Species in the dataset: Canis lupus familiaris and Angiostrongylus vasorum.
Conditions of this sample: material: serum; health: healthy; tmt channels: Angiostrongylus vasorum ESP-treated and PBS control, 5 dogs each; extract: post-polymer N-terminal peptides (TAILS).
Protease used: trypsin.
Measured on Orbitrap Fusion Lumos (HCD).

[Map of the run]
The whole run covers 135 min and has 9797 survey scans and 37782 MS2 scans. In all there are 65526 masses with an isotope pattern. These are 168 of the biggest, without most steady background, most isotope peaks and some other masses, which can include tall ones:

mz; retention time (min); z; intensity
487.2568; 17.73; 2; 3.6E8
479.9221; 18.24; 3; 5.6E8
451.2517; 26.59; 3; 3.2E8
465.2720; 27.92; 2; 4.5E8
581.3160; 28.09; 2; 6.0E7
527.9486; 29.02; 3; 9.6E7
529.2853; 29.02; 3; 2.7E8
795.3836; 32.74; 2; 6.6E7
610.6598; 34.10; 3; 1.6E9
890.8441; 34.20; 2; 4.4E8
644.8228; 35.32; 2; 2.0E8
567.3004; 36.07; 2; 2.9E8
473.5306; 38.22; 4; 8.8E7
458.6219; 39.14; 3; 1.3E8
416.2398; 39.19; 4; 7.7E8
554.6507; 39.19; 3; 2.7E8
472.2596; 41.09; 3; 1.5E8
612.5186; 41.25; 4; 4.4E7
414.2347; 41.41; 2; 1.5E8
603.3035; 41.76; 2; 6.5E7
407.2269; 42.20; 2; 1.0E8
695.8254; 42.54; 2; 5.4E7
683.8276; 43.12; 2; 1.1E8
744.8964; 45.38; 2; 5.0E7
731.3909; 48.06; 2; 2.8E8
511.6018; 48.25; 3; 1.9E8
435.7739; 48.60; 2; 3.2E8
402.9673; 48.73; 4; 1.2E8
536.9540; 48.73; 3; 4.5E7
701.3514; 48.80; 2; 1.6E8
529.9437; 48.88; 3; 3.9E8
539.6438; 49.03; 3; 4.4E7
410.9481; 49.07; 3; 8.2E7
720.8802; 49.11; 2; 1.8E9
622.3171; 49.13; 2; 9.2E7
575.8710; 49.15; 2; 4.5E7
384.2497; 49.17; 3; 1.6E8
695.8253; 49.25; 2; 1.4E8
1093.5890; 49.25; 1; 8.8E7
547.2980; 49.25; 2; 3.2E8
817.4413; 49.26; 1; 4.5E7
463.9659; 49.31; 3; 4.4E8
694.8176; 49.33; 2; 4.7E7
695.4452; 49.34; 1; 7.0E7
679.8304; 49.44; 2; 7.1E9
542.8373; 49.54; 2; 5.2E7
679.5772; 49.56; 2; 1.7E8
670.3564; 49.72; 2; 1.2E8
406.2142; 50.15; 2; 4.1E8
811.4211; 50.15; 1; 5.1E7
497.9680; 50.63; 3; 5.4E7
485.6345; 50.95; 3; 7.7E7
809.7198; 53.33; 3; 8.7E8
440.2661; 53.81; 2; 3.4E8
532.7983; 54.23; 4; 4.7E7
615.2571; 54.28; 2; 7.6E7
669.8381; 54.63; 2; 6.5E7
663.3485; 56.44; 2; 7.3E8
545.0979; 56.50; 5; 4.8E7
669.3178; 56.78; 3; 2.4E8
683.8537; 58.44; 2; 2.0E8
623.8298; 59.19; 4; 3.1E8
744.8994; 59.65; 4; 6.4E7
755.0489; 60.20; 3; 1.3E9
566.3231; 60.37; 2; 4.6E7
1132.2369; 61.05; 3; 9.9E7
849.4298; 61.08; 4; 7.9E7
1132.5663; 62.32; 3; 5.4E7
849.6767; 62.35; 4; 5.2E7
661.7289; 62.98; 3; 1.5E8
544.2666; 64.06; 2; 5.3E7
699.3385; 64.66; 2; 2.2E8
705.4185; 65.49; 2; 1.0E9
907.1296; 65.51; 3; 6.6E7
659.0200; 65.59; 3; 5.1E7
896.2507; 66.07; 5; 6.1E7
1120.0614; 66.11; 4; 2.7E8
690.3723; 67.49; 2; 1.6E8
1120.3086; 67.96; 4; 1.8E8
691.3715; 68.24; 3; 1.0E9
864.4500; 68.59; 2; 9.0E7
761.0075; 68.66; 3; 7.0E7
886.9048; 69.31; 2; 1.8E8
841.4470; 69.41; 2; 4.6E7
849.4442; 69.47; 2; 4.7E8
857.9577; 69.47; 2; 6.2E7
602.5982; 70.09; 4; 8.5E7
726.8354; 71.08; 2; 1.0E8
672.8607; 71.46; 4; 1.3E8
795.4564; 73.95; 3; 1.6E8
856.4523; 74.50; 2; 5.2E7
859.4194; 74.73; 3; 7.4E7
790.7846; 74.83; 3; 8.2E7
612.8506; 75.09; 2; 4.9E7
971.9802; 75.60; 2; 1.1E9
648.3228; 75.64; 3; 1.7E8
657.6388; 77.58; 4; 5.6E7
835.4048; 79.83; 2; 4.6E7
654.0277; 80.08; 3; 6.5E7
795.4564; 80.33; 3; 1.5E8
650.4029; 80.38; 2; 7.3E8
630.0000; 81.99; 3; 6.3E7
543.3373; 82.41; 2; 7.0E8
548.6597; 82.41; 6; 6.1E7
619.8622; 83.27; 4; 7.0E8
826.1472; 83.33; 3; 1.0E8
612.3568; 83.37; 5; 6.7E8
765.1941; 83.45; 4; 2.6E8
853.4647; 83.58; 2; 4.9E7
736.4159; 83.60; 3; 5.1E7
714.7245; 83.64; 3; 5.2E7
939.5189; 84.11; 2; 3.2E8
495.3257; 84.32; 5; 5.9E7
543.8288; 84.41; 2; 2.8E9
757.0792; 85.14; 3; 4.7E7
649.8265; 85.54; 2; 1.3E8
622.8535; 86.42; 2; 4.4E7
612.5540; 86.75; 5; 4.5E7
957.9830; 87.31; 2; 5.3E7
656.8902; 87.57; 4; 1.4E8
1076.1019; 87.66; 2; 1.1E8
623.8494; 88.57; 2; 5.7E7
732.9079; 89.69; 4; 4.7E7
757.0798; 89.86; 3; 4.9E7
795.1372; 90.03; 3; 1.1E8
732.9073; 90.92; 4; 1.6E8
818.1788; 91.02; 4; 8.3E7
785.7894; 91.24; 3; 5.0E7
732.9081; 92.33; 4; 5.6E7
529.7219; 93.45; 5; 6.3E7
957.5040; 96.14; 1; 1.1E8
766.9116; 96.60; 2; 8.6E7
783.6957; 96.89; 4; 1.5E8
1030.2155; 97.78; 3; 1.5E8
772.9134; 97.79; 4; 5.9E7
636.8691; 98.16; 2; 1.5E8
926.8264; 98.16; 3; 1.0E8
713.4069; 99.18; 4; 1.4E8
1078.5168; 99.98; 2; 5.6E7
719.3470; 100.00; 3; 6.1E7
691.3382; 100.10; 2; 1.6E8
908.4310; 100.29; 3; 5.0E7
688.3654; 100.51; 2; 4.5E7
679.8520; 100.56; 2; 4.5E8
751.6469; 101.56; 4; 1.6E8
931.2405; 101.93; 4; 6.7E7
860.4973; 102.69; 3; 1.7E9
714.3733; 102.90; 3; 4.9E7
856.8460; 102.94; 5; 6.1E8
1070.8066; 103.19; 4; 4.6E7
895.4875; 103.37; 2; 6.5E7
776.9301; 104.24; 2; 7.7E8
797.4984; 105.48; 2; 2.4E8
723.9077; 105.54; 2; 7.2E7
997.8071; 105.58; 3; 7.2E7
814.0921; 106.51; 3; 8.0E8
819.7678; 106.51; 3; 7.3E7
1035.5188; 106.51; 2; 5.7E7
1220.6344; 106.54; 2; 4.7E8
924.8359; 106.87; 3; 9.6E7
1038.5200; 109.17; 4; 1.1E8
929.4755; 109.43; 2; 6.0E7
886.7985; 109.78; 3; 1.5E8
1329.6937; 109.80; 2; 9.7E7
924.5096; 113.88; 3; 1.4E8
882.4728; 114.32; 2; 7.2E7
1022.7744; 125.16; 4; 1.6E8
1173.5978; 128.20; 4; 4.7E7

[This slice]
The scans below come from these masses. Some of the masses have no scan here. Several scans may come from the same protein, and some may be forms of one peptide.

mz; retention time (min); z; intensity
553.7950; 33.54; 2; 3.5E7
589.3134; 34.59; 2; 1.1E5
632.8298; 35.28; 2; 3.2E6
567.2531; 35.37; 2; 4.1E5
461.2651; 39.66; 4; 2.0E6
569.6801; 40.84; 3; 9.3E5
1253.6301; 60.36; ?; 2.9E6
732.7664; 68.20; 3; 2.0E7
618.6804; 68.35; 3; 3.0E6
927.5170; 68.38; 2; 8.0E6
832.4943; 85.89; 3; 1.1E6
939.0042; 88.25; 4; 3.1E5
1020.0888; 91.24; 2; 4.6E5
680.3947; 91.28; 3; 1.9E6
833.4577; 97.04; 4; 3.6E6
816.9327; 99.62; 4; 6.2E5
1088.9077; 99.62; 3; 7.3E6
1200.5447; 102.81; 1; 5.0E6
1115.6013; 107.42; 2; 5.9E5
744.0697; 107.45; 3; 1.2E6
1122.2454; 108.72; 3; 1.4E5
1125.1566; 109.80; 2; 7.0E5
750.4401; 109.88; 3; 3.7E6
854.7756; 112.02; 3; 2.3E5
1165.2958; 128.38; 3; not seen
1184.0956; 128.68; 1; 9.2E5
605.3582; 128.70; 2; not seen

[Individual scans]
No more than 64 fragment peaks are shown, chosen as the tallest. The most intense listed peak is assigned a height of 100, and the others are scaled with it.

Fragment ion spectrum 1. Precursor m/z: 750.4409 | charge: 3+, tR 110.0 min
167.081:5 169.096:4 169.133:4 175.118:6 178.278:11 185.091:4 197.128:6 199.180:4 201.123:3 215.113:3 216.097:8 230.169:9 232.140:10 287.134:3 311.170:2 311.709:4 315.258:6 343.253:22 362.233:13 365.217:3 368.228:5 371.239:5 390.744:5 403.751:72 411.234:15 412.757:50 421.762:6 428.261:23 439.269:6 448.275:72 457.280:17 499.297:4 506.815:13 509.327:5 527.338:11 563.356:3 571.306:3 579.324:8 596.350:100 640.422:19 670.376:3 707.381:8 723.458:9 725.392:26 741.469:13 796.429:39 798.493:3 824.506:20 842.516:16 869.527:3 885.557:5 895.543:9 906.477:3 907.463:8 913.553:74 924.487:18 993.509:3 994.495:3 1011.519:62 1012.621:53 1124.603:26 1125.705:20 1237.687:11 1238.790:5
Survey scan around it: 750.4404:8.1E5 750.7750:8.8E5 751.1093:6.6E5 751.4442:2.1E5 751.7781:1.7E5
Top candidate: (tmt)-IPSLTTAVLLSQAEPAPVGR
Certainty: 99%
Close rivals: none
Labelled peaks:
596.35	y6
913.55	b7
1011.52	y10
1012.62	b8
796.43	y8
1124.60	y11
725.39	y7
428.26	y4
343.25	b1
824.51	b6-18
1125.71	b9
640.42	b4
924.49	y9
842.52	b6
411.23	y4-17
741.47	b5
1237.69	y12
527.34	b3
232.14	y2
230.17	intact tag
723.46	b5-18
895.54	b7-18
707.38	y7-18
579.32	y6-17
907.46	y9-17
216.10	internal-SQ
175.12	y1
315.26	a1
197.13	internal-PV
1238.79	b10
509.33	b3-18
885.56	a7
167.08	internal-PS-18
185.09	internal-PS
169.13	internal-PV-28
499.30	y5
169.10	internal-PA
287.13	internal-SQA
906.48	y9-18
365.22	internal-PAPV
571.31	internal-PSLTTA
993.51	y10-18
215.11	y2-17
994.50	y10-17
201.12	internal-SL

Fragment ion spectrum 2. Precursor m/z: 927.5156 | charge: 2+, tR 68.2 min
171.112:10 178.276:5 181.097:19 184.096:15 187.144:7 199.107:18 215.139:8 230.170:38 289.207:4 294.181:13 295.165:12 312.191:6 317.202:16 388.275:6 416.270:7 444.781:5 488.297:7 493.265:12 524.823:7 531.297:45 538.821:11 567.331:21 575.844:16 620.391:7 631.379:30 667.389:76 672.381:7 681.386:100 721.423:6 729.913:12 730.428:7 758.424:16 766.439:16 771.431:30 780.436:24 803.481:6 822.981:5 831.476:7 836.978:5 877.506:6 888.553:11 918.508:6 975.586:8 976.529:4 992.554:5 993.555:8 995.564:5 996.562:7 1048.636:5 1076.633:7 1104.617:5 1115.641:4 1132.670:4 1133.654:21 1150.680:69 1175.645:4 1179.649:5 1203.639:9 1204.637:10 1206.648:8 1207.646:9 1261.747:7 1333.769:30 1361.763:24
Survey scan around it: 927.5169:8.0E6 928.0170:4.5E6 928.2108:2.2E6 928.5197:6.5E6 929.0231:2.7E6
Top candidate: (tmt)-SVDK(tmt)STGK(succ)PTLY
Certainty: 90%
Close rivals: none
Labelled peaks:
681.39	b8^2+
531.30	b3
230.17	intact tag
1333.77	a8
771.43	b10-18^2+
780.44	b10^2+
1361.76	b8
1133.65	b7
567.33	b7^2+
181.10	internal-PT-18
199.11	internal-PT
317.20	b1
294.18	internal-PTL-18
295.17	y2
729.91	b9^2+
493.27	y4
538.82	b6^2+
888.55	b4
171.11	internal-PT-28
215.14	internal-TL
975.59	b5
416.27	b2
187.14	internal-TL-28
1076.63	b6
672.38	b8-18^2+
918.51	parent-18^2+
312.19	internal-PTL
388.28	a2
836.98	b11^2+
1048.64	a6
289.21	a1
1115.64	b7-18

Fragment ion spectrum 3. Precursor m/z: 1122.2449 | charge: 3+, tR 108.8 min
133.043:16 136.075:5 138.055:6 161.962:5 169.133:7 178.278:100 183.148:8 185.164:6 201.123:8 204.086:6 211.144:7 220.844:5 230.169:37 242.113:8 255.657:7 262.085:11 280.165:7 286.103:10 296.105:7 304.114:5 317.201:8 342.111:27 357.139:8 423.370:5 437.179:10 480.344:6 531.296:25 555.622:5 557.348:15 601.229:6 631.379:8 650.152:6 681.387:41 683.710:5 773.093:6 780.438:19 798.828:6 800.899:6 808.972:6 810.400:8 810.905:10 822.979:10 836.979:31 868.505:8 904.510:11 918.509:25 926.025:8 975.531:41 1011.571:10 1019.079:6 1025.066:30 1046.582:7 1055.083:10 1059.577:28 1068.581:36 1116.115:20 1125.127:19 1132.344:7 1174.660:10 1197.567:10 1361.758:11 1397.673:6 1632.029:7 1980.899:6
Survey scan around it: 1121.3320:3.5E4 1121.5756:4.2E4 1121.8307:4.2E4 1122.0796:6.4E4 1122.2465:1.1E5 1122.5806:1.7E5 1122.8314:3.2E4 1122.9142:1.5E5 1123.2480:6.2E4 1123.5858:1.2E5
Top candidate: (tmt)-SVDK(succ)STGK(tmt)PTLYNVSLVLSDTASTC(cam)Y
Certainty: 30%
Close rivals: none
Labelled peaks:
975.53	b13^2+
681.39	b8^2+
230.17	intact tag
1068.58	b15^2+
836.98	b11^2+
1025.07	b14^2+
1059.58	b15-18^2+
342.11	y2
531.30	b3
918.51	b12^2+
1116.12	b16-18^2+
780.44	b10^2+
1125.13	b16^2+
133.04	imm. C(cam)
1361.76	b8
262.09	internal-TC(cam)
1174.66	b17^2+
286.10	internal-SDT-18
317.20	b1
201.12	internal-SL
601.23	y5
136.08	imm. Y
304.11	internal-SDT

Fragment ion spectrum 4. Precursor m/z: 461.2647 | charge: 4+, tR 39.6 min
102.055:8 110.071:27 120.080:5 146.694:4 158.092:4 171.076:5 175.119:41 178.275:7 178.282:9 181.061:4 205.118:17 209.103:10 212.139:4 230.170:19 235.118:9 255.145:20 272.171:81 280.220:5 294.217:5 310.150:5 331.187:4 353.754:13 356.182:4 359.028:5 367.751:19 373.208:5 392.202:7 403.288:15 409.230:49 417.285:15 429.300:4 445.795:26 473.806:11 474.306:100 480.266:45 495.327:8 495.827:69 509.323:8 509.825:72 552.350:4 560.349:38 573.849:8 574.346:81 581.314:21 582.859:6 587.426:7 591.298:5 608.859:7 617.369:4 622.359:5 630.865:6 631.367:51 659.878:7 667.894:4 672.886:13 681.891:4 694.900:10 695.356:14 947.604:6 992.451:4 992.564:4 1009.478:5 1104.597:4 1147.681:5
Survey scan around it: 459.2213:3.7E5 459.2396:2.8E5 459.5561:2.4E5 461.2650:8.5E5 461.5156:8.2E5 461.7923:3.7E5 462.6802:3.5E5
Top candidate: (tmt)-K(tmt)FVGGAENTAHPR
Certainty: 99%
Close rivals: none
Labelled peaks:
474.31	b5^2+
574.35	b7^2+
272.17	y2
509.83	b6^2+
631.37	b8^2+
409.23	y3
480.27	y4
175.12	y1
110.07	imm. H
445.80	b4^2+
581.31	y5
255.15	y2-17
367.75	b2^2+
230.17	intact tag
205.12	y3^2+
417.29	b3^2+
695.36	y6
672.89	b9-18^2+
209.10	internal-AH
235.12	internal-HP
102.06	imm. E
392.20	y3-17
587.43	b1
947.60	b5
622.36	b8-18^2+
294.22	b1^2+
310.15	internal-TAH
120.08	imm. F
1147.68	b7
1009.48	y10
158.09	y1-17
681.89	b9^2+
992.45	y10-17

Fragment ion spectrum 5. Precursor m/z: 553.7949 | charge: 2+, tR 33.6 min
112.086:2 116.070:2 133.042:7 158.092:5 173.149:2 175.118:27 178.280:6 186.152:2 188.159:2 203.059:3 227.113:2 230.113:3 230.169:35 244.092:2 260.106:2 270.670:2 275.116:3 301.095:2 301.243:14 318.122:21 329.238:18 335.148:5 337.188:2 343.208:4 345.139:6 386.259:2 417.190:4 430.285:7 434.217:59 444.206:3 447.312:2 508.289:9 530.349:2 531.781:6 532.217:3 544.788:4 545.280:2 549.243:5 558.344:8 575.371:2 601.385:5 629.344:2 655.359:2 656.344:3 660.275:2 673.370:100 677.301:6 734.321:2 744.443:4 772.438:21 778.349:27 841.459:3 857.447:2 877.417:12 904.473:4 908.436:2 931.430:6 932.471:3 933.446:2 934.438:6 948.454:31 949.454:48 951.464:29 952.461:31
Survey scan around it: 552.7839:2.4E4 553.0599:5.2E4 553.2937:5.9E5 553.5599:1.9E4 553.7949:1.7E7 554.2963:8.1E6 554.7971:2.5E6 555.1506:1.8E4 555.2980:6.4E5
Top candidate: (tmt)-VTQDVC(cam)R
Certainty: 99%
Close rivals: none
Labelled peaks:
673.37	b4
434.22	y3
230.17	intact tag
778.35	y6
175.12	y1
772.44	b5
318.12	y2-17
329.24	b1
301.24	a1
558.34	b3
430.29	b2
133.04	imm. C(cam)
345.14	internal-TQD
677.30	y5
158.09	y1-17
335.15	y2
549.24	y4
417.19	y3-17
544.79	parent-18^2+
744.44	a5
904.47	a6
444.21	internal-TQDV
656.34	b4-17
932.47	b6
532.22	y4-17
230.11	internal-TQ
112.09	imm. R-17
260.11	internal-VC(cam)
545.28	parent-17^2+
660.28	y5-17
530.35	a3
244.09	internal-QD
655.36	b4-18

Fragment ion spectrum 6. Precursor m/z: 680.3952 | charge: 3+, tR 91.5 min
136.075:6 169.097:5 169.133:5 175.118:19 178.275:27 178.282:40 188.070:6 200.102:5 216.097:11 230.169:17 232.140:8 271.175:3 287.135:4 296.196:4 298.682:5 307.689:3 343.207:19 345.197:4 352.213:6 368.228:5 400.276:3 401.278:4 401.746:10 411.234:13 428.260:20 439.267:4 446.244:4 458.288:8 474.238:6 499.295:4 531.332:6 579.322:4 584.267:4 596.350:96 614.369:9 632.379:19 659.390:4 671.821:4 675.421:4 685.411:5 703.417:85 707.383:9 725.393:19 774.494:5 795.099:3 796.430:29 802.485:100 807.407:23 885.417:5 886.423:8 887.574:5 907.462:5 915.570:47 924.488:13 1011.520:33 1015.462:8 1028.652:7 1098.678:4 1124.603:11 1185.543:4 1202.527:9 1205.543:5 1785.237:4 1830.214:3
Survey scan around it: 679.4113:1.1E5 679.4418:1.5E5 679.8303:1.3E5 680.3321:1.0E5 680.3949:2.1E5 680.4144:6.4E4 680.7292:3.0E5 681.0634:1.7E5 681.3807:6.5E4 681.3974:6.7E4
Against scan 1, this peptide measures about 210.14 Da lighter. Recurring here: that scan's y4, y5, y6, y7, y8, y9, y10 and y11. Shifted by that mass: that scan's b5 to 531.33 (b3 here), b6 to 632.38 (b4 here), b7 to 703.42 (b5 here), b8 to 802.49 (b6 here), b9 to 915.57 (b7 here).
Top candidate: (tmt)-SLTTAVLLSQAEPAPVGR
Certainty: 99%
Close rivals: none
Labelled peaks:
802.49	b6
596.35	y6
703.42	b5
915.57	b7
1011.52	y10
796.43	y8
428.26	y4
725.39	y7
175.12	y1
632.38	b4
230.17	intact tag
411.23	y4-17
924.49	y9
1124.60	y11
216.10	internal-SQ
614.37	b4-18
707.38	y7-18
232.14	y2
1028.65	b8
531.33	b3
169.10	internal-PA
907.46	y9-17
685.41	b5-18
774.49	a6
298.68	y6^2+
200.10	internal-QA
887.57	a7
499.30	y5
579.32	y6-17
287.14	internal-SQA
675.42	a5

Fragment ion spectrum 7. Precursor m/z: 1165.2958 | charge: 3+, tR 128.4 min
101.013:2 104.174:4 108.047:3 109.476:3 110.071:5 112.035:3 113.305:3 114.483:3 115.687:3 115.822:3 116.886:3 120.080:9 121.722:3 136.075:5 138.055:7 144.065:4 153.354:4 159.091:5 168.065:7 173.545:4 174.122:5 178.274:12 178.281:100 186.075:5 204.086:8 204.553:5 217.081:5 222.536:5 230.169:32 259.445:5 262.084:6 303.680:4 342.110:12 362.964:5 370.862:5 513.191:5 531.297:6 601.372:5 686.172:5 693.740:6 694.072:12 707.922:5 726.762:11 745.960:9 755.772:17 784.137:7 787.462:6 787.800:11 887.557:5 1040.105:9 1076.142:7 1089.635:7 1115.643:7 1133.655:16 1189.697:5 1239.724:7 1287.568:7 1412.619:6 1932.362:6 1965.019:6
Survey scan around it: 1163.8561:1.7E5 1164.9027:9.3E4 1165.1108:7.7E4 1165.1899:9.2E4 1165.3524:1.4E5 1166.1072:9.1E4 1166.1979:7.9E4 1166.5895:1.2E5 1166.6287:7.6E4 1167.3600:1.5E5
Top candidate: (tmt)-SVDK(tmt)STGK(tmt)PTLYNVSLVLSDTASTC(cam)Y
Certainty: 90%
Close rivals: none
Labelled peaks:
230.17	intact tag
1133.66	b7
342.11	y2
745.96	b8^2+
1040.11	b13^2+
1089.64	b14^2+
1115.64	b7-18
531.30	b3
136.08	imm. Y
1189.70	b16^2+

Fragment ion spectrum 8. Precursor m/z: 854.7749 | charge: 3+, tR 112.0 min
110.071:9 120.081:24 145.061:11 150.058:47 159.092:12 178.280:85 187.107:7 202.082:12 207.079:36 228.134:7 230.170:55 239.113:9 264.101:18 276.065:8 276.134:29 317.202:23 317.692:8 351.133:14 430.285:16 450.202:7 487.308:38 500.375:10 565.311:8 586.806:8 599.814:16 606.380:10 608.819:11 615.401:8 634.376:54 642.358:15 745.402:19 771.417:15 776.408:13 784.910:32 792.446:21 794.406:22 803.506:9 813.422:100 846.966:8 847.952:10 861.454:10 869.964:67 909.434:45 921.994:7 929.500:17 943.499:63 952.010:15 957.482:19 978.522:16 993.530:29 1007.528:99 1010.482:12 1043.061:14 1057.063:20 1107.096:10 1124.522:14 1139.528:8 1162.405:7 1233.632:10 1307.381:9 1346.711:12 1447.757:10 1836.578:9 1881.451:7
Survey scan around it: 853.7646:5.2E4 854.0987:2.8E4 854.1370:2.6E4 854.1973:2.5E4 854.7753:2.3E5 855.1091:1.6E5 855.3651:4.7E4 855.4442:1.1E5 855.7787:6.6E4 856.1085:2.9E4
Top candidate: (tmt)-SLGFC(cam)DTNSK(tmt)GIFQVVSGGM
Certainty: 99%
Close rivals: none
Labelled peaks:
813.42	b11^2+
1007.53	b14^2+
869.96	b12^2+
943.50	b13^2+
230.17	intact tag
634.38	b4
150.06	y1
909.43	b6
487.31	b3
207.08	y2
784.91	b10^2+
276.13	internal-FQ
120.08	imm. F
317.20	b1
794.41	b5
1057.06	b15^2+
264.10	y3
430.29	b2
351.13	y4
1124.52	b8
1010.48	b7
202.08	internal-NS
145.06	internal-SG
606.38	a4
861.45	b12-17^2+
276.07	internal-C(cam)D
615.40	internal-SK(tmt)GI
187.11	internal-VS
450.20	y5
228.13	internal-QV

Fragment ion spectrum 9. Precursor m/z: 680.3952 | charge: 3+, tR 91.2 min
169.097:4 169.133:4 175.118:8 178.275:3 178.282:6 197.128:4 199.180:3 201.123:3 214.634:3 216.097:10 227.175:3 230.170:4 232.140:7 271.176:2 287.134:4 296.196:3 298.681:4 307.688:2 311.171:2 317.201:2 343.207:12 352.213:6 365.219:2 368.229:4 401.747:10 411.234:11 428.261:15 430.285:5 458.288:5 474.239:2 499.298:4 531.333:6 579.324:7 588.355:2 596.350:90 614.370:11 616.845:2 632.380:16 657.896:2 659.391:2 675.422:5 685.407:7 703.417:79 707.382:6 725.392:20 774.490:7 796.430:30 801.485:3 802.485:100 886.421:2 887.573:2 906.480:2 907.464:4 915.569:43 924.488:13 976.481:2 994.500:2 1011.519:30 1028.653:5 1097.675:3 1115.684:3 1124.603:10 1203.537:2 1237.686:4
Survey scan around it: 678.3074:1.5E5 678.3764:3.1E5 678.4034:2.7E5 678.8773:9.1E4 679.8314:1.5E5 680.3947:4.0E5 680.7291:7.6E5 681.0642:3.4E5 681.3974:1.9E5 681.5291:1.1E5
Same precursor as scan 6 and at about the same time. The peaks in common include scan 6's y5, y6, y6^2+, y7, y8, y9, y10 and y11.
Top candidate: (tmt)-SLTTAVLLSQAEPAPVGR
Certainty: 99%
Close rivals: none
Labelled peaks:
802.49	b6
596.35	y6
703.42	b5
915.57	b7
796.43	y8
1011.52	y10
725.39	y7
632.38	b4
428.26	y4
924.49	y9
614.37	b4-18
411.23	y4-17
216.10	internal-SQ
1124.60	y11
175.12	y1
579.32	y6-17
232.14	y2
685.41	b5-18
774.49	a6
531.33	b3
707.38	y7-18
675.42	a5
430.29	b2
1028.65	b8
287.13	internal-SQA
230.17	intact tag
907.46	y9-17
499.30	y5
298.68	y6^2+
197.13	internal-PV
169.13	internal-PV-28
169.10	internal-PA
1237.69	y12
214.63	y4^2+
1097.68	b9-18
199.18	internal-LL-28
227.18	internal-LL
201.12	internal-LS
1115.68	b9
317.20	b1
365.22	internal-PAPV
887.57	a7
906.48	y9-18
994.50	y10-17

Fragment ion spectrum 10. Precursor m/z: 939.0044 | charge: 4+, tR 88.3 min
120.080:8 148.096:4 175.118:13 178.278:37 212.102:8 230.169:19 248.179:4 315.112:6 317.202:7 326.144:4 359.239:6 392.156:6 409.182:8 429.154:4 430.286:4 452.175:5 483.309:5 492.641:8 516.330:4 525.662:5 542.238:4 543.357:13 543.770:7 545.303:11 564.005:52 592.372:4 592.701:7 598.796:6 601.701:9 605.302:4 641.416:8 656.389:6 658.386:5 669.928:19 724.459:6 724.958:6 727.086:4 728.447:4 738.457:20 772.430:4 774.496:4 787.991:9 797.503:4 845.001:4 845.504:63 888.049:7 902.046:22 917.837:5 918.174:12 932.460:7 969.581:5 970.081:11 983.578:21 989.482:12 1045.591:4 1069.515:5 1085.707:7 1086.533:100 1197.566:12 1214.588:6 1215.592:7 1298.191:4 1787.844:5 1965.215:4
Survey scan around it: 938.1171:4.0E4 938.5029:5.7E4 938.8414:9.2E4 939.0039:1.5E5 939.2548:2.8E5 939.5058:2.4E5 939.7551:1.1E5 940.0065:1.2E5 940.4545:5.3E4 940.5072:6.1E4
Top candidate: (tmt)-SIGIQK(tmt)PVGHVDIYPNGGTFQPGC(cam)NIGEAIR
Certainty: 99%
Close rivals: none
Labelled peaks:
1086.53	y10
845.50	b12^2+
564.01	b12^3+
902.05	b13^2+
983.58	b14^2+
738.46	b10^2+
669.93	b9^2+
230.17	intact tag
543.36	b6^2+
175.12	y1
1197.57	y11-17
989.48	y9
545.30	y5
601.70	b13^3+
787.99	b11^2+
409.18	internal-GHVD
120.08	imm. F
492.64	b10^3+
641.42	b8^2+
212.10	internal-PN
1085.71	b6
543.77	y10^2+
1215.59	y11 iso1
317.20	b1
932.46	y8
359.24	y3
598.80	y11-18^2+
1214.59	y11
315.11	internal-PGC(cam)
1069.52	y10-17
525.66	b11^3+
1787.84	y17
658.39	y6
430.29	b2
605.30	internal-PVGHVD
326.14	internal-PNGG
728.45	b5
772.43	y7
542.24	internal-PGC(cam)NI
429.15	internal-PGC(cam)N

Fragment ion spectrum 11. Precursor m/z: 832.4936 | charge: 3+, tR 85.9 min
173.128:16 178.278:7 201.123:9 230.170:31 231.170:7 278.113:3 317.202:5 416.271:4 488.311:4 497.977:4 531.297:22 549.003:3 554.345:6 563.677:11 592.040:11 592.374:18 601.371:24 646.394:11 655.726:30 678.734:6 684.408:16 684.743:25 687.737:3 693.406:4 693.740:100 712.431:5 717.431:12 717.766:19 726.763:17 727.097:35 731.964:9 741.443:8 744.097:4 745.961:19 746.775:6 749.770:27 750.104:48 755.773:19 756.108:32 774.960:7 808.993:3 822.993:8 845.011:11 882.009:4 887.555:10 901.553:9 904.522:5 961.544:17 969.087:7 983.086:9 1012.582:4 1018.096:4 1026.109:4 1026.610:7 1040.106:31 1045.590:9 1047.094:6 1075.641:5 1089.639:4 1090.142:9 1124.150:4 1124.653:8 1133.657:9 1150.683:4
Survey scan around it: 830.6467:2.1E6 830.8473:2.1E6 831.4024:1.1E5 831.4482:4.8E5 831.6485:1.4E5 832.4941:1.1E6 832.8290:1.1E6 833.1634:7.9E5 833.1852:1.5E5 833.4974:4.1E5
Against scan 7, this peptide measures about 998.41 Da lighter. Shared peaks include that scan's b3, b7, b8^2+, b13^2+ and b14^2+.
Top candidate: (tmt)-SVDK(tmt)STGK(tmt)PTLYNVSLV
Certainty: 99%
Close rivals: none
Labelled peaks:
727.10	y16^3+
1040.11	b13^2+
230.17	intact tag
531.30	b3
745.96	b8^2+
845.01	b10^2+
901.55	b11^2+
983.09	b12^2+
1133.66	b7
1090.14	y16^2+
1124.65	b15-17^2+
231.17	y2
317.20	b1
416.27	b2
1124.15	b15-18^2+
1089.64	b14^2+

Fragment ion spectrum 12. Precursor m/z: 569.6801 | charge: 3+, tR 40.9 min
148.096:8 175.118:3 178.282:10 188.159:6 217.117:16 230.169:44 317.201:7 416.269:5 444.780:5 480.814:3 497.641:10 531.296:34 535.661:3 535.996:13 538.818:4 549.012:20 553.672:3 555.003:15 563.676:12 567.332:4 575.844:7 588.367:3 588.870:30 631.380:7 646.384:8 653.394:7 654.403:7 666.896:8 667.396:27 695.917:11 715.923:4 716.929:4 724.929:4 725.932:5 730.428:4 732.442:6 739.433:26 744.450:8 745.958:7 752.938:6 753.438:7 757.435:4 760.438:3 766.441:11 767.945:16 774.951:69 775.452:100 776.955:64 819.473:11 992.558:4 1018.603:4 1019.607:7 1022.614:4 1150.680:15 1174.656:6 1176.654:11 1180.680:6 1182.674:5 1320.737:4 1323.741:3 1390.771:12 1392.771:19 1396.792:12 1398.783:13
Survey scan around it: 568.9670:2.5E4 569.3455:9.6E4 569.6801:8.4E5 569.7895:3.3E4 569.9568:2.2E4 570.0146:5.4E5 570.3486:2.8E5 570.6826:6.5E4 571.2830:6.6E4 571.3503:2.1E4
Against scan 11, this peptide measures about 788.44 Da lighter. Recurring here: that scan's b1, b2, b3 and b8^2+. Shifted by that mass, divided by the ion's charge: that scan's y16^2+ to 695.92 (y9^2+ here).
Top candidate: (tmt)-SVDK(tmt)STGK(tmt)PT
Certainty: 99%
Close rivals: none
Labelled peaks:
230.17	intact tag
531.30	b3
588.87	y7^2+
217.12	y2
563.68	parent-18^3+
695.92	y9^2+
819.47	y6
646.38	y8^2+
317.20	b1
745.96	b8^2+
732.44	y5
416.27	b2
444.78	b4^2+
567.33	b7^2+
538.82	b6^2+

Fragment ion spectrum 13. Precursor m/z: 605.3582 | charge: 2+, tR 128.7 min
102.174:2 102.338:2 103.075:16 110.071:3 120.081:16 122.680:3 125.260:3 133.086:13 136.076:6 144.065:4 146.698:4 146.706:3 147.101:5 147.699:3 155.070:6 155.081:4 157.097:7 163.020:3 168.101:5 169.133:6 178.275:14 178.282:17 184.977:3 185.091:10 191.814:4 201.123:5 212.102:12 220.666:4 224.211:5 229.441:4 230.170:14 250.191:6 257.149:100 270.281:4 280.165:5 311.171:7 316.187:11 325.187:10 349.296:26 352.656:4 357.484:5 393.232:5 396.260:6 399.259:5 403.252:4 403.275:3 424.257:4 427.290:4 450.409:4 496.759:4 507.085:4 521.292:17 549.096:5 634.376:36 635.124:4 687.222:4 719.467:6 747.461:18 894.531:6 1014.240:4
Top candidate: (tmt)-SGFLIFPSL
Certainty: 95%
Close rivals: none
Labelled peaks:
634.38	b4
747.46	b5
521.29	b3
120.08	imm. F
230.17	intact tag
316.19	y3
894.53	b6
719.47	a5
201.12	y2-18

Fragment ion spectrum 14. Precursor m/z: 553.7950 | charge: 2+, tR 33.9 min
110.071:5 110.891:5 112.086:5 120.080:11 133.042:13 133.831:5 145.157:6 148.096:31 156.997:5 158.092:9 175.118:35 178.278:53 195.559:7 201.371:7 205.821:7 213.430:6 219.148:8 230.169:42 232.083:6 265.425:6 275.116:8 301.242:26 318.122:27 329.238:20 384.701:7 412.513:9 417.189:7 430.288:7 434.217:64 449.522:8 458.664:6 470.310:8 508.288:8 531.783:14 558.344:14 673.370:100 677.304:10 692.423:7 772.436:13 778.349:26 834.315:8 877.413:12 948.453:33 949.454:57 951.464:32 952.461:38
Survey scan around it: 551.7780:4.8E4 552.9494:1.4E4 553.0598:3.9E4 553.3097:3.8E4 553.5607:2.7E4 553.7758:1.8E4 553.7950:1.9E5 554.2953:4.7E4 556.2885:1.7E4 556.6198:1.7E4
The same precursor as scan 5 and at about the same time. Shared peaks include that scan's b2, b3, b4, b5, y1, y3, y5 and y6.
Top candidate: (tmt)-VTQDVC(cam)R
Certainty: 99%
Close rivals: none
Labelled peaks:
673.37	b4
434.22	y3
230.17	intact tag
175.12	y1
318.12	y2-17
301.24	a1
778.35	y6
329.24	b1
558.34	b3
772.44	b5
133.04	imm. C(cam)
677.30	y5
158.09	y1-17
417.19	y3-17
430.29	b2
112.09	imm. R-17

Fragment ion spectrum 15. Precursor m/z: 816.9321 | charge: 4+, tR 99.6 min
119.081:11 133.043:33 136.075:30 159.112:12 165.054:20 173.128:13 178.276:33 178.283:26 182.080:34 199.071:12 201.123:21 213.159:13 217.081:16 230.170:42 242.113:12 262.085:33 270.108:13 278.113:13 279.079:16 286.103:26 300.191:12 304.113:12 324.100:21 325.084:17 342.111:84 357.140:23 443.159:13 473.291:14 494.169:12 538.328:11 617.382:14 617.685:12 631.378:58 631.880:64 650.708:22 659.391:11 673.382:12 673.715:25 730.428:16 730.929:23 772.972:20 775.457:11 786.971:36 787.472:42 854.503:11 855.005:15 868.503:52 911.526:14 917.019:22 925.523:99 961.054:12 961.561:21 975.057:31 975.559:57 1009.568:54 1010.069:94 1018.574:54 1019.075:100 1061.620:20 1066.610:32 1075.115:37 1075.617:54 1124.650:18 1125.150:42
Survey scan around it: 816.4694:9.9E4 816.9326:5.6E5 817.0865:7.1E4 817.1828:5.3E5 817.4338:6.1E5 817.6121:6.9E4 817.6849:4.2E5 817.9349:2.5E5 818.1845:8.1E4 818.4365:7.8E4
Compared with scan 7, the neutral mass is about 229.17 Da lighter. The peaks in common include that scan's y2. Shifted by that mass, divided by the ion's charge: scan 7's b8^2+ to 631.38, b13^2+ to 925.52, b14^2+ to 975.06, b16^2+ to 1075.12.
Top candidate: SVDK(tmt)STGK(tmt)PTLYNVSLVLSDTASTC(cam)Y
Certainty: 99%
Close rivals: none
Labelled peaks:
1019.08	b15^2+ iso1
925.52	b13^2+
1010.07	b15-17^2+
342.11	y2
631.88	b8^2+ iso1
631.38	b8^2+
975.56	b14^2+ iso1
1075.62	b16^2+ iso1
1009.57	b15-18^2+
1018.57	b15^2+
868.50	b12^2+
787.47	b11^2+ iso1
1125.15	b17^2+ iso1
230.17	intact tag
1075.12	b16^2+
786.97	b11^2+
182.08	y1
262.09	internal-TC(cam)
133.04	imm. C(cam)
1066.61	b16-17^2+
975.06	b14^2+
136.08	imm. Y
286.10	internal-SDT-18
730.93	b10^2+ iso1
201.12	internal-SL
324.10	y2-18
1124.65	b17^2+
730.43	b10^2+
217.08	internal-DT
473.29	internal-DK(tmt)
213.16	internal-LV
173.13	internal-SL-28
443.16	y3
278.11	internal-YN
300.19	internal-VSL
159.11	a2
304.11	internal-SDT
199.07	internal-DT-18
659.39	b4

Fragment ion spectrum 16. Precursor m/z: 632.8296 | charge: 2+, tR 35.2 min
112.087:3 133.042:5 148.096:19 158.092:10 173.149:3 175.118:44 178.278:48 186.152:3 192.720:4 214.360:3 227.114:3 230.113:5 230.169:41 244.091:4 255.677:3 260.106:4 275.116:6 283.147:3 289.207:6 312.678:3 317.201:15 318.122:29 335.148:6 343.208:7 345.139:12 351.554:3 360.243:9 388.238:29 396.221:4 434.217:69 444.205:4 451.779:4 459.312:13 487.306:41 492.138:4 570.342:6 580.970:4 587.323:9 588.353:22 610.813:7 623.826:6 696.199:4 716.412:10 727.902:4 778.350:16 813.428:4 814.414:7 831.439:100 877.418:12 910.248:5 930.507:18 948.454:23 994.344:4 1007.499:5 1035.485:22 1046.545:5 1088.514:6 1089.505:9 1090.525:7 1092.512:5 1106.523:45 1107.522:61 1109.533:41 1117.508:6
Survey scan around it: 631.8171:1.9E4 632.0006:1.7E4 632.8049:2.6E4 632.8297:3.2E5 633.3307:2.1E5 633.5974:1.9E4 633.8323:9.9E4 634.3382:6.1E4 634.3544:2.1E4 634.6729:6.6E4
Relative to scan 14, the neutral mass is about 158.07 Da heavier. Recurring here: scan 14's y1, y3 and y6. Moved by the same mass: that scan's b1 to 487.31 (b3 here), b2 to 588.35 (b4 here), b3 to 716.41 (b5 here), b4 to 831.44 (b6 here), b5 to 930.51 (b7 here).
Top candidate: (tmt)-SAVTQDVC(cam)R
Certainty: 99%
Close rivals: none
Labelled peaks:
831.44	b6
434.22	y3
175.12	y1
230.17	intact tag
487.31	b3
388.24	b2
318.12	y2-17
948.45	y8
588.35	b4
930.51	b7
778.35	y6
317.20	b1
459.31	a3
345.14	internal-TQD
877.42	y7
158.09	y1-17
716.41	b5
360.24	a2
814.41	b6-17
623.83	parent-18^2+
335.15	y2
570.34	b4-18
289.21	a1
230.11	internal-TQ
133.04	imm. C(cam)
260.11	internal-VC(cam)
444.21	internal-VTQD
813.43	b6-18
244.09	internal-QD
112.09	imm. R-17

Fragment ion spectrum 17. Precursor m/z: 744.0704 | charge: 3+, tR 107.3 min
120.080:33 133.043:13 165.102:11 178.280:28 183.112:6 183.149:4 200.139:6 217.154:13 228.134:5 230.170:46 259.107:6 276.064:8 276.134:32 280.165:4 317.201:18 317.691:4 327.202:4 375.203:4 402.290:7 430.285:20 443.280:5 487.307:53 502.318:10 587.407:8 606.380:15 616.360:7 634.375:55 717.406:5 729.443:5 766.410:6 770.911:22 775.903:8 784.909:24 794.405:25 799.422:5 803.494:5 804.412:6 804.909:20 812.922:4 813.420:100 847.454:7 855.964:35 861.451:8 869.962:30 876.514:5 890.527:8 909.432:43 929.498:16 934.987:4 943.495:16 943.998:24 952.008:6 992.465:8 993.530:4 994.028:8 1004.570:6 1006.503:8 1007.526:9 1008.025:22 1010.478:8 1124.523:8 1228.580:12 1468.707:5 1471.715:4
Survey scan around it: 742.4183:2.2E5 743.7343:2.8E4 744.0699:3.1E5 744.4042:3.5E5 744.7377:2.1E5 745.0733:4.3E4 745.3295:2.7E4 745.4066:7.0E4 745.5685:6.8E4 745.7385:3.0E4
Relative to scan 8, this peptide measures about 332.11 Da lighter. Recurring here: scan 8's b6, b7, b8, b10^2+, b11^2+, b12^2+, b13^2+ and b14^2+.
Top candidate: (tmt)-SLGFC(cam)DTNSK(tmt)GIFQVV
Certainty: 99%
Close rivals: none
Labelled peaks:
813.42	b11^2+
634.38	b4
487.31	b3
230.17	intact tag
909.43	b6
120.08	imm. F
276.13	internal-FQ
869.96	b12^2+
794.41	b5
784.91	b10^2+
944.00	b13^2+ iso1
1008.03	b14^2+ iso1
430.29	b2
804.91	b11-17^2+
317.20	b1
943.50	b13^2+
606.38	a4
217.15	y2
133.04	imm. C(cam)
502.32	internal-SK(tmt)G
1007.53	b14^2+
775.90	b10-18^2+
861.45	b12-17^2+
1124.52	b8
276.06	internal-C(cam)D
992.47	b7-18
1010.48	b7
402.29	a2
616.36	b4-18
200.14	internal-QV-28
766.41	a5
804.41	b11-18^2+
228.13	internal-QV
327.20	y3-18
934.99	b13-17^2+
375.20	internal-FQV

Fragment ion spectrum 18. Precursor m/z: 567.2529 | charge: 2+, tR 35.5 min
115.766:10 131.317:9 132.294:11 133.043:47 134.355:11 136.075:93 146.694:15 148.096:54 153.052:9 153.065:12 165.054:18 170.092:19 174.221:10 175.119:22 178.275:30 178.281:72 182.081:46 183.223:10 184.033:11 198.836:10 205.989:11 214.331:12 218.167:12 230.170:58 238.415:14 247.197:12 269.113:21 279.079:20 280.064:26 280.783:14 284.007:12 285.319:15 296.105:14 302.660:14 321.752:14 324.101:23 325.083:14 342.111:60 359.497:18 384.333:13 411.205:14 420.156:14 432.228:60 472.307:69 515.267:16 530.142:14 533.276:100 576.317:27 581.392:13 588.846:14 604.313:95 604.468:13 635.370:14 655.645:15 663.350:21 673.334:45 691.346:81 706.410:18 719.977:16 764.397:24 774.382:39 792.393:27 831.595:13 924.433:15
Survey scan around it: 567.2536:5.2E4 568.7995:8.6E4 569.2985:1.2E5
Top candidate: (tmt)-SDTASTC(cam)Y
Certainty: 99%
Close rivals: none
Labelled peaks:
533.28	b3
604.31	b4
136.08	imm. Y
691.35	b5
432.23	b2
342.11	y2
230.17	intact tag
133.04	imm. C(cam)
182.08	y1
673.33	b5-18
774.38	b6-18
576.32	a4
792.39	b6
764.40	a6
324.10	y2-18
663.35	a5
515.27	b3-18
420.16	internal-ASTC(cam)

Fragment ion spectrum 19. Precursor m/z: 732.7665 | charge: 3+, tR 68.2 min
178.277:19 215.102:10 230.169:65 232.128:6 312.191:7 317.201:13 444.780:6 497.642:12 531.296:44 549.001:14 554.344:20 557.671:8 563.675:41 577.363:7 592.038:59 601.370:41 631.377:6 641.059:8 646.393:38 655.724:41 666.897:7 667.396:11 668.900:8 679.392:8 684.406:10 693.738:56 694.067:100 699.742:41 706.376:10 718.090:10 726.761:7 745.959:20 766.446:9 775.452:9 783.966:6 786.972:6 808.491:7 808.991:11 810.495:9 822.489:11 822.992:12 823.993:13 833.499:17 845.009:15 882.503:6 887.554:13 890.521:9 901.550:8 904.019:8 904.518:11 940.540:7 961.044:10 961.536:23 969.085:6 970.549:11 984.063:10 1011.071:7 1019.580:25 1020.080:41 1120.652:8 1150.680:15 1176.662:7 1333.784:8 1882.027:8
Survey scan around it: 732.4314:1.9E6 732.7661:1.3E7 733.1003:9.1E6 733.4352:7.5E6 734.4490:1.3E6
Against scan 11, the neutral mass is about 299.18 Da lighter. Shared peaks include that scan's b1, b3, b8^2+, b10^2+ and b11^2+. Shifted by that mass, divided by the ion's charge: that scan's y16^2+ to 940.54 (y13^2+ here).
Top candidate: (tmt)-SVDK(tmt)STGK(tmt)PTLYNV
Certainty: 99%
Close rivals: none
Labelled peaks:
230.17	intact tag
531.30	b3
745.96	b8^2+
833.50	y11^2+
845.01	b10^2+
317.20	b1
706.38	y6
215.10	y2-17
1120.65	y8
901.55	b11^2+
726.76	parent-18^3+
940.54	y13^2+
882.50	y12-17^2+
444.78	b4^2+
232.13	y2

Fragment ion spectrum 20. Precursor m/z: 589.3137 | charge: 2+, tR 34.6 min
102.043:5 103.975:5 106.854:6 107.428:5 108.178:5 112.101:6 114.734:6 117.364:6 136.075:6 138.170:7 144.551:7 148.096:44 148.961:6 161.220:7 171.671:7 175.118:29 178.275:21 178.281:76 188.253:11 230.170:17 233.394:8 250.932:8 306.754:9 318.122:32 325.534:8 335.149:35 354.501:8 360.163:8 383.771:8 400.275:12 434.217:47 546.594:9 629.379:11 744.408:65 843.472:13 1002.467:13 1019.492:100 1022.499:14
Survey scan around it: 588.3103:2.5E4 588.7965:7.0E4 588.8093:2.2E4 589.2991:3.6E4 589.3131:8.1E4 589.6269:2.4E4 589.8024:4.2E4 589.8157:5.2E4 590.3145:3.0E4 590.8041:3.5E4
Relative to scan 14, the neutral mass is about 71.04 Da heavier. The peaks in common include that scan's y1 and y3. Shifted by that mass: scan 14's b1 to 400.28 (b2 here), b3 to 629.38 (b4 here), b4 to 744.41 (b5 here), b5 to 843.47 (b6 here).
Top candidate: (tmt)-AVTQDVC(cam)R
Certainty: 99%
Close rivals: none
Labelled peaks:
744.41	b5
434.22	y3
335.15	y2
318.12	y2-17
175.12	y1
230.17	intact tag
843.47	b6
400.28	b2
629.38	b4

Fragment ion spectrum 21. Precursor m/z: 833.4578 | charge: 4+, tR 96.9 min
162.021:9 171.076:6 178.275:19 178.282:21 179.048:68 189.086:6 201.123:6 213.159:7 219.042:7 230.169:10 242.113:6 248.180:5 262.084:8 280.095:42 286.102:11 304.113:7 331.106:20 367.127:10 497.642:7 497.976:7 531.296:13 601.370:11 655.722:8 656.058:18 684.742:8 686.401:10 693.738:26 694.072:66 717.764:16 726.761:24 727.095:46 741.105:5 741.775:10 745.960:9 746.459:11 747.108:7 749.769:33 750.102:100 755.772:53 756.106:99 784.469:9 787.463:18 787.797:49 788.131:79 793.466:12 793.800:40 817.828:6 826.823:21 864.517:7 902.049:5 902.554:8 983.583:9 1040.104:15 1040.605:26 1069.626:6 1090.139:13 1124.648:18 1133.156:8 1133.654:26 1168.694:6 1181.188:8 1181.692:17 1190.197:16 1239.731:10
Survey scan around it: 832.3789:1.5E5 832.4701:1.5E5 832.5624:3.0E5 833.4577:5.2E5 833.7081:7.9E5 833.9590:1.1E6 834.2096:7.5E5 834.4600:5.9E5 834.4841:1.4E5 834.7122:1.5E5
Compared with scan 7, this peptide measures about 163.06 Da lighter. Shared peaks include that scan's b3, b7, b8^2+ and b13^2+. Moved by the same mass: that scan's y2 to 179.05 (y1 here).
Top candidate: (tmt)-SVDK(tmt)STGK(tmt)PTLYNVSLVLSDTASTC(cam)
Certainty: 99%
Close rivals: none
Labelled peaks:
756.11	b15^3+ iso1
179.05	y1
755.77	b15^3+
727.10	b14^3+ iso1
280.10	y2
1040.61	b13^2+ iso1
1133.65	b7
693.74	b13^3+
726.76	b14^3+
1124.65	b15-17^2+
656.06	b12^3+ iso1
1181.69	b16-17^2+ iso1
1040.10	b13^2+
531.30	b3
793.47	b16^3+
286.10	internal-SDT-18
746.46	b8^2+ iso1
601.37	b11^3+
230.17	intact tag
367.13	y3
745.96	b8^2+
1181.19	b16-17^2+
655.72	b12^3+
262.08	y2-18
1133.16	b15^2+
304.11	internal-SDT
497.98	b8^3+ iso1
497.64	b8^3+

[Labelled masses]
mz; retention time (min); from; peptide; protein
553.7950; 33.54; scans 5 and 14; (tmt)-VTQDVC(cam)R; C1QA
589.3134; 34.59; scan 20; (tmt)-AVTQDVC(cam)R; C1QA
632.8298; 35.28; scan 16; (tmt)-SAVTQDVC(cam)R; C1QA
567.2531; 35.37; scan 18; (tmt)-SDTASTC(cam)Y; Ig-like domain-containing protein (A0A8P0TLC0)
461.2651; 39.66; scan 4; (tmt)-K(tmt)FVGGAENTAHPR; IGFBP5
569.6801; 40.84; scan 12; (tmt)-SVDK(tmt)STGK(tmt)PT; Ig-like domain-containing protein (A0A8P0TLC0)
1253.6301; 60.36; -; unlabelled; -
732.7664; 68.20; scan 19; (tmt)-SVDK(tmt)STGK(tmt)PTLYNV; Ig-like domain-containing protein (A0A8P0TLC0)
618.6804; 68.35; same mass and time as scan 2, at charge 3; (tmt)-SVDK(tmt)STGK(succ)PTLY; Ig-like domain-containing protein (A0A8P0TLC0)
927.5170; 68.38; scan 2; (tmt)-SVDK(tmt)STGK(succ)PTLY; Ig-like domain-containing protein (A0A8P0TLC0)
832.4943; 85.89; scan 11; (tmt)-SVDK(tmt)STGK(tmt)PTLYNVSLV; Ig-like domain-containing protein (A0A8P0TLC0)
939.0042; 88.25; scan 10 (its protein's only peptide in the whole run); (tmt)-SIGIQK(tmt)PVGHVDIYPNGGTFQPGC(cam)NIGEAIR; LPL (rests on one peptide)
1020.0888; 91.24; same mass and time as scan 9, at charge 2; (tmt)-SLTTAVLLSQAEPAPVGR; HGFAC
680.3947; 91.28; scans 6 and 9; (tmt)-SLTTAVLLSQAEPAPVGR; HGFAC
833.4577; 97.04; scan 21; (tmt)-SVDK(tmt)STGK(tmt)PTLYNVSLVLSDTASTC(cam); Ig-like domain-containing protein (A0A8P0TLC0)
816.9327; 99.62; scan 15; SVDK(tmt)STGK(tmt)PTLYNVSLVLSDTASTC(cam)Y; Ig-like domain-containing protein (A0A8P0TLC0)
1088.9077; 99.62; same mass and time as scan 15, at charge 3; SVDK(tmt)STGK(tmt)PTLYNVSLVLSDTASTC(cam)Y; Ig-like domain-containing protein (A0A8P0TLC0)
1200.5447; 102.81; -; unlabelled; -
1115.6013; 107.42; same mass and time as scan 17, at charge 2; (tmt)-SLGFC(cam)DTNSK(tmt)GIFQVV; C1QA
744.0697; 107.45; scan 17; (tmt)-SLGFC(cam)DTNSK(tmt)GIFQVV; C1QA
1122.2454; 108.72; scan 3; (tmt)-SVDK(succ)STGK(tmt)PTLYNVSLVLSDTASTC(cam)Y (only a guess); Ig-like domain-containing protein (A0A8P0TLC0), if the peptide is right
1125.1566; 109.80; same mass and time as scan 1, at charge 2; (tmt)-IPSLTTAVLLSQAEPAPVGR; HGFAC
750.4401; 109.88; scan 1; (tmt)-IPSLTTAVLLSQAEPAPVGR; HGFAC
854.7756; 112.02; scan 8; (tmt)-SLGFC(cam)DTNSK(tmt)GIFQVVSGGM; C1QA
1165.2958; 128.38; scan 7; (tmt)-SVDK(tmt)STGK(tmt)PTLYNVSLVLSDTASTC(cam)Y; Ig-like domain-containing protein (A0A8P0TLC0)
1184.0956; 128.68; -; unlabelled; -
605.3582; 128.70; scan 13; (tmt)-SGFLIFPSL; C1QA

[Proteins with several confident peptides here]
- Scans 1, 6 and 9: 2 peptides of Hepatocyte growth factor activator serine proteases (HGFAC, Q6QNF4, Canis lupus). These scans cover residues 371-390 of its 654 residues.
- Scans 2, 7, 11, 12, 15, 18, 19 and 21: 7 peptides of Ig-like domain-containing protein (A0A8P0TLC0, Canis lupus). These scans cover residues 101-126 of its 126 residues. Scan 3 may belong here too.
- Scans 5, 8, 13, 14, 16, 17 and 20: 6 peptides of Complement C1q subcomponent subunit A (C1QA, J9P4B4, Canis lupus). These scans cover residues 38-46, 205-224 and 256-264 of its 264 residues.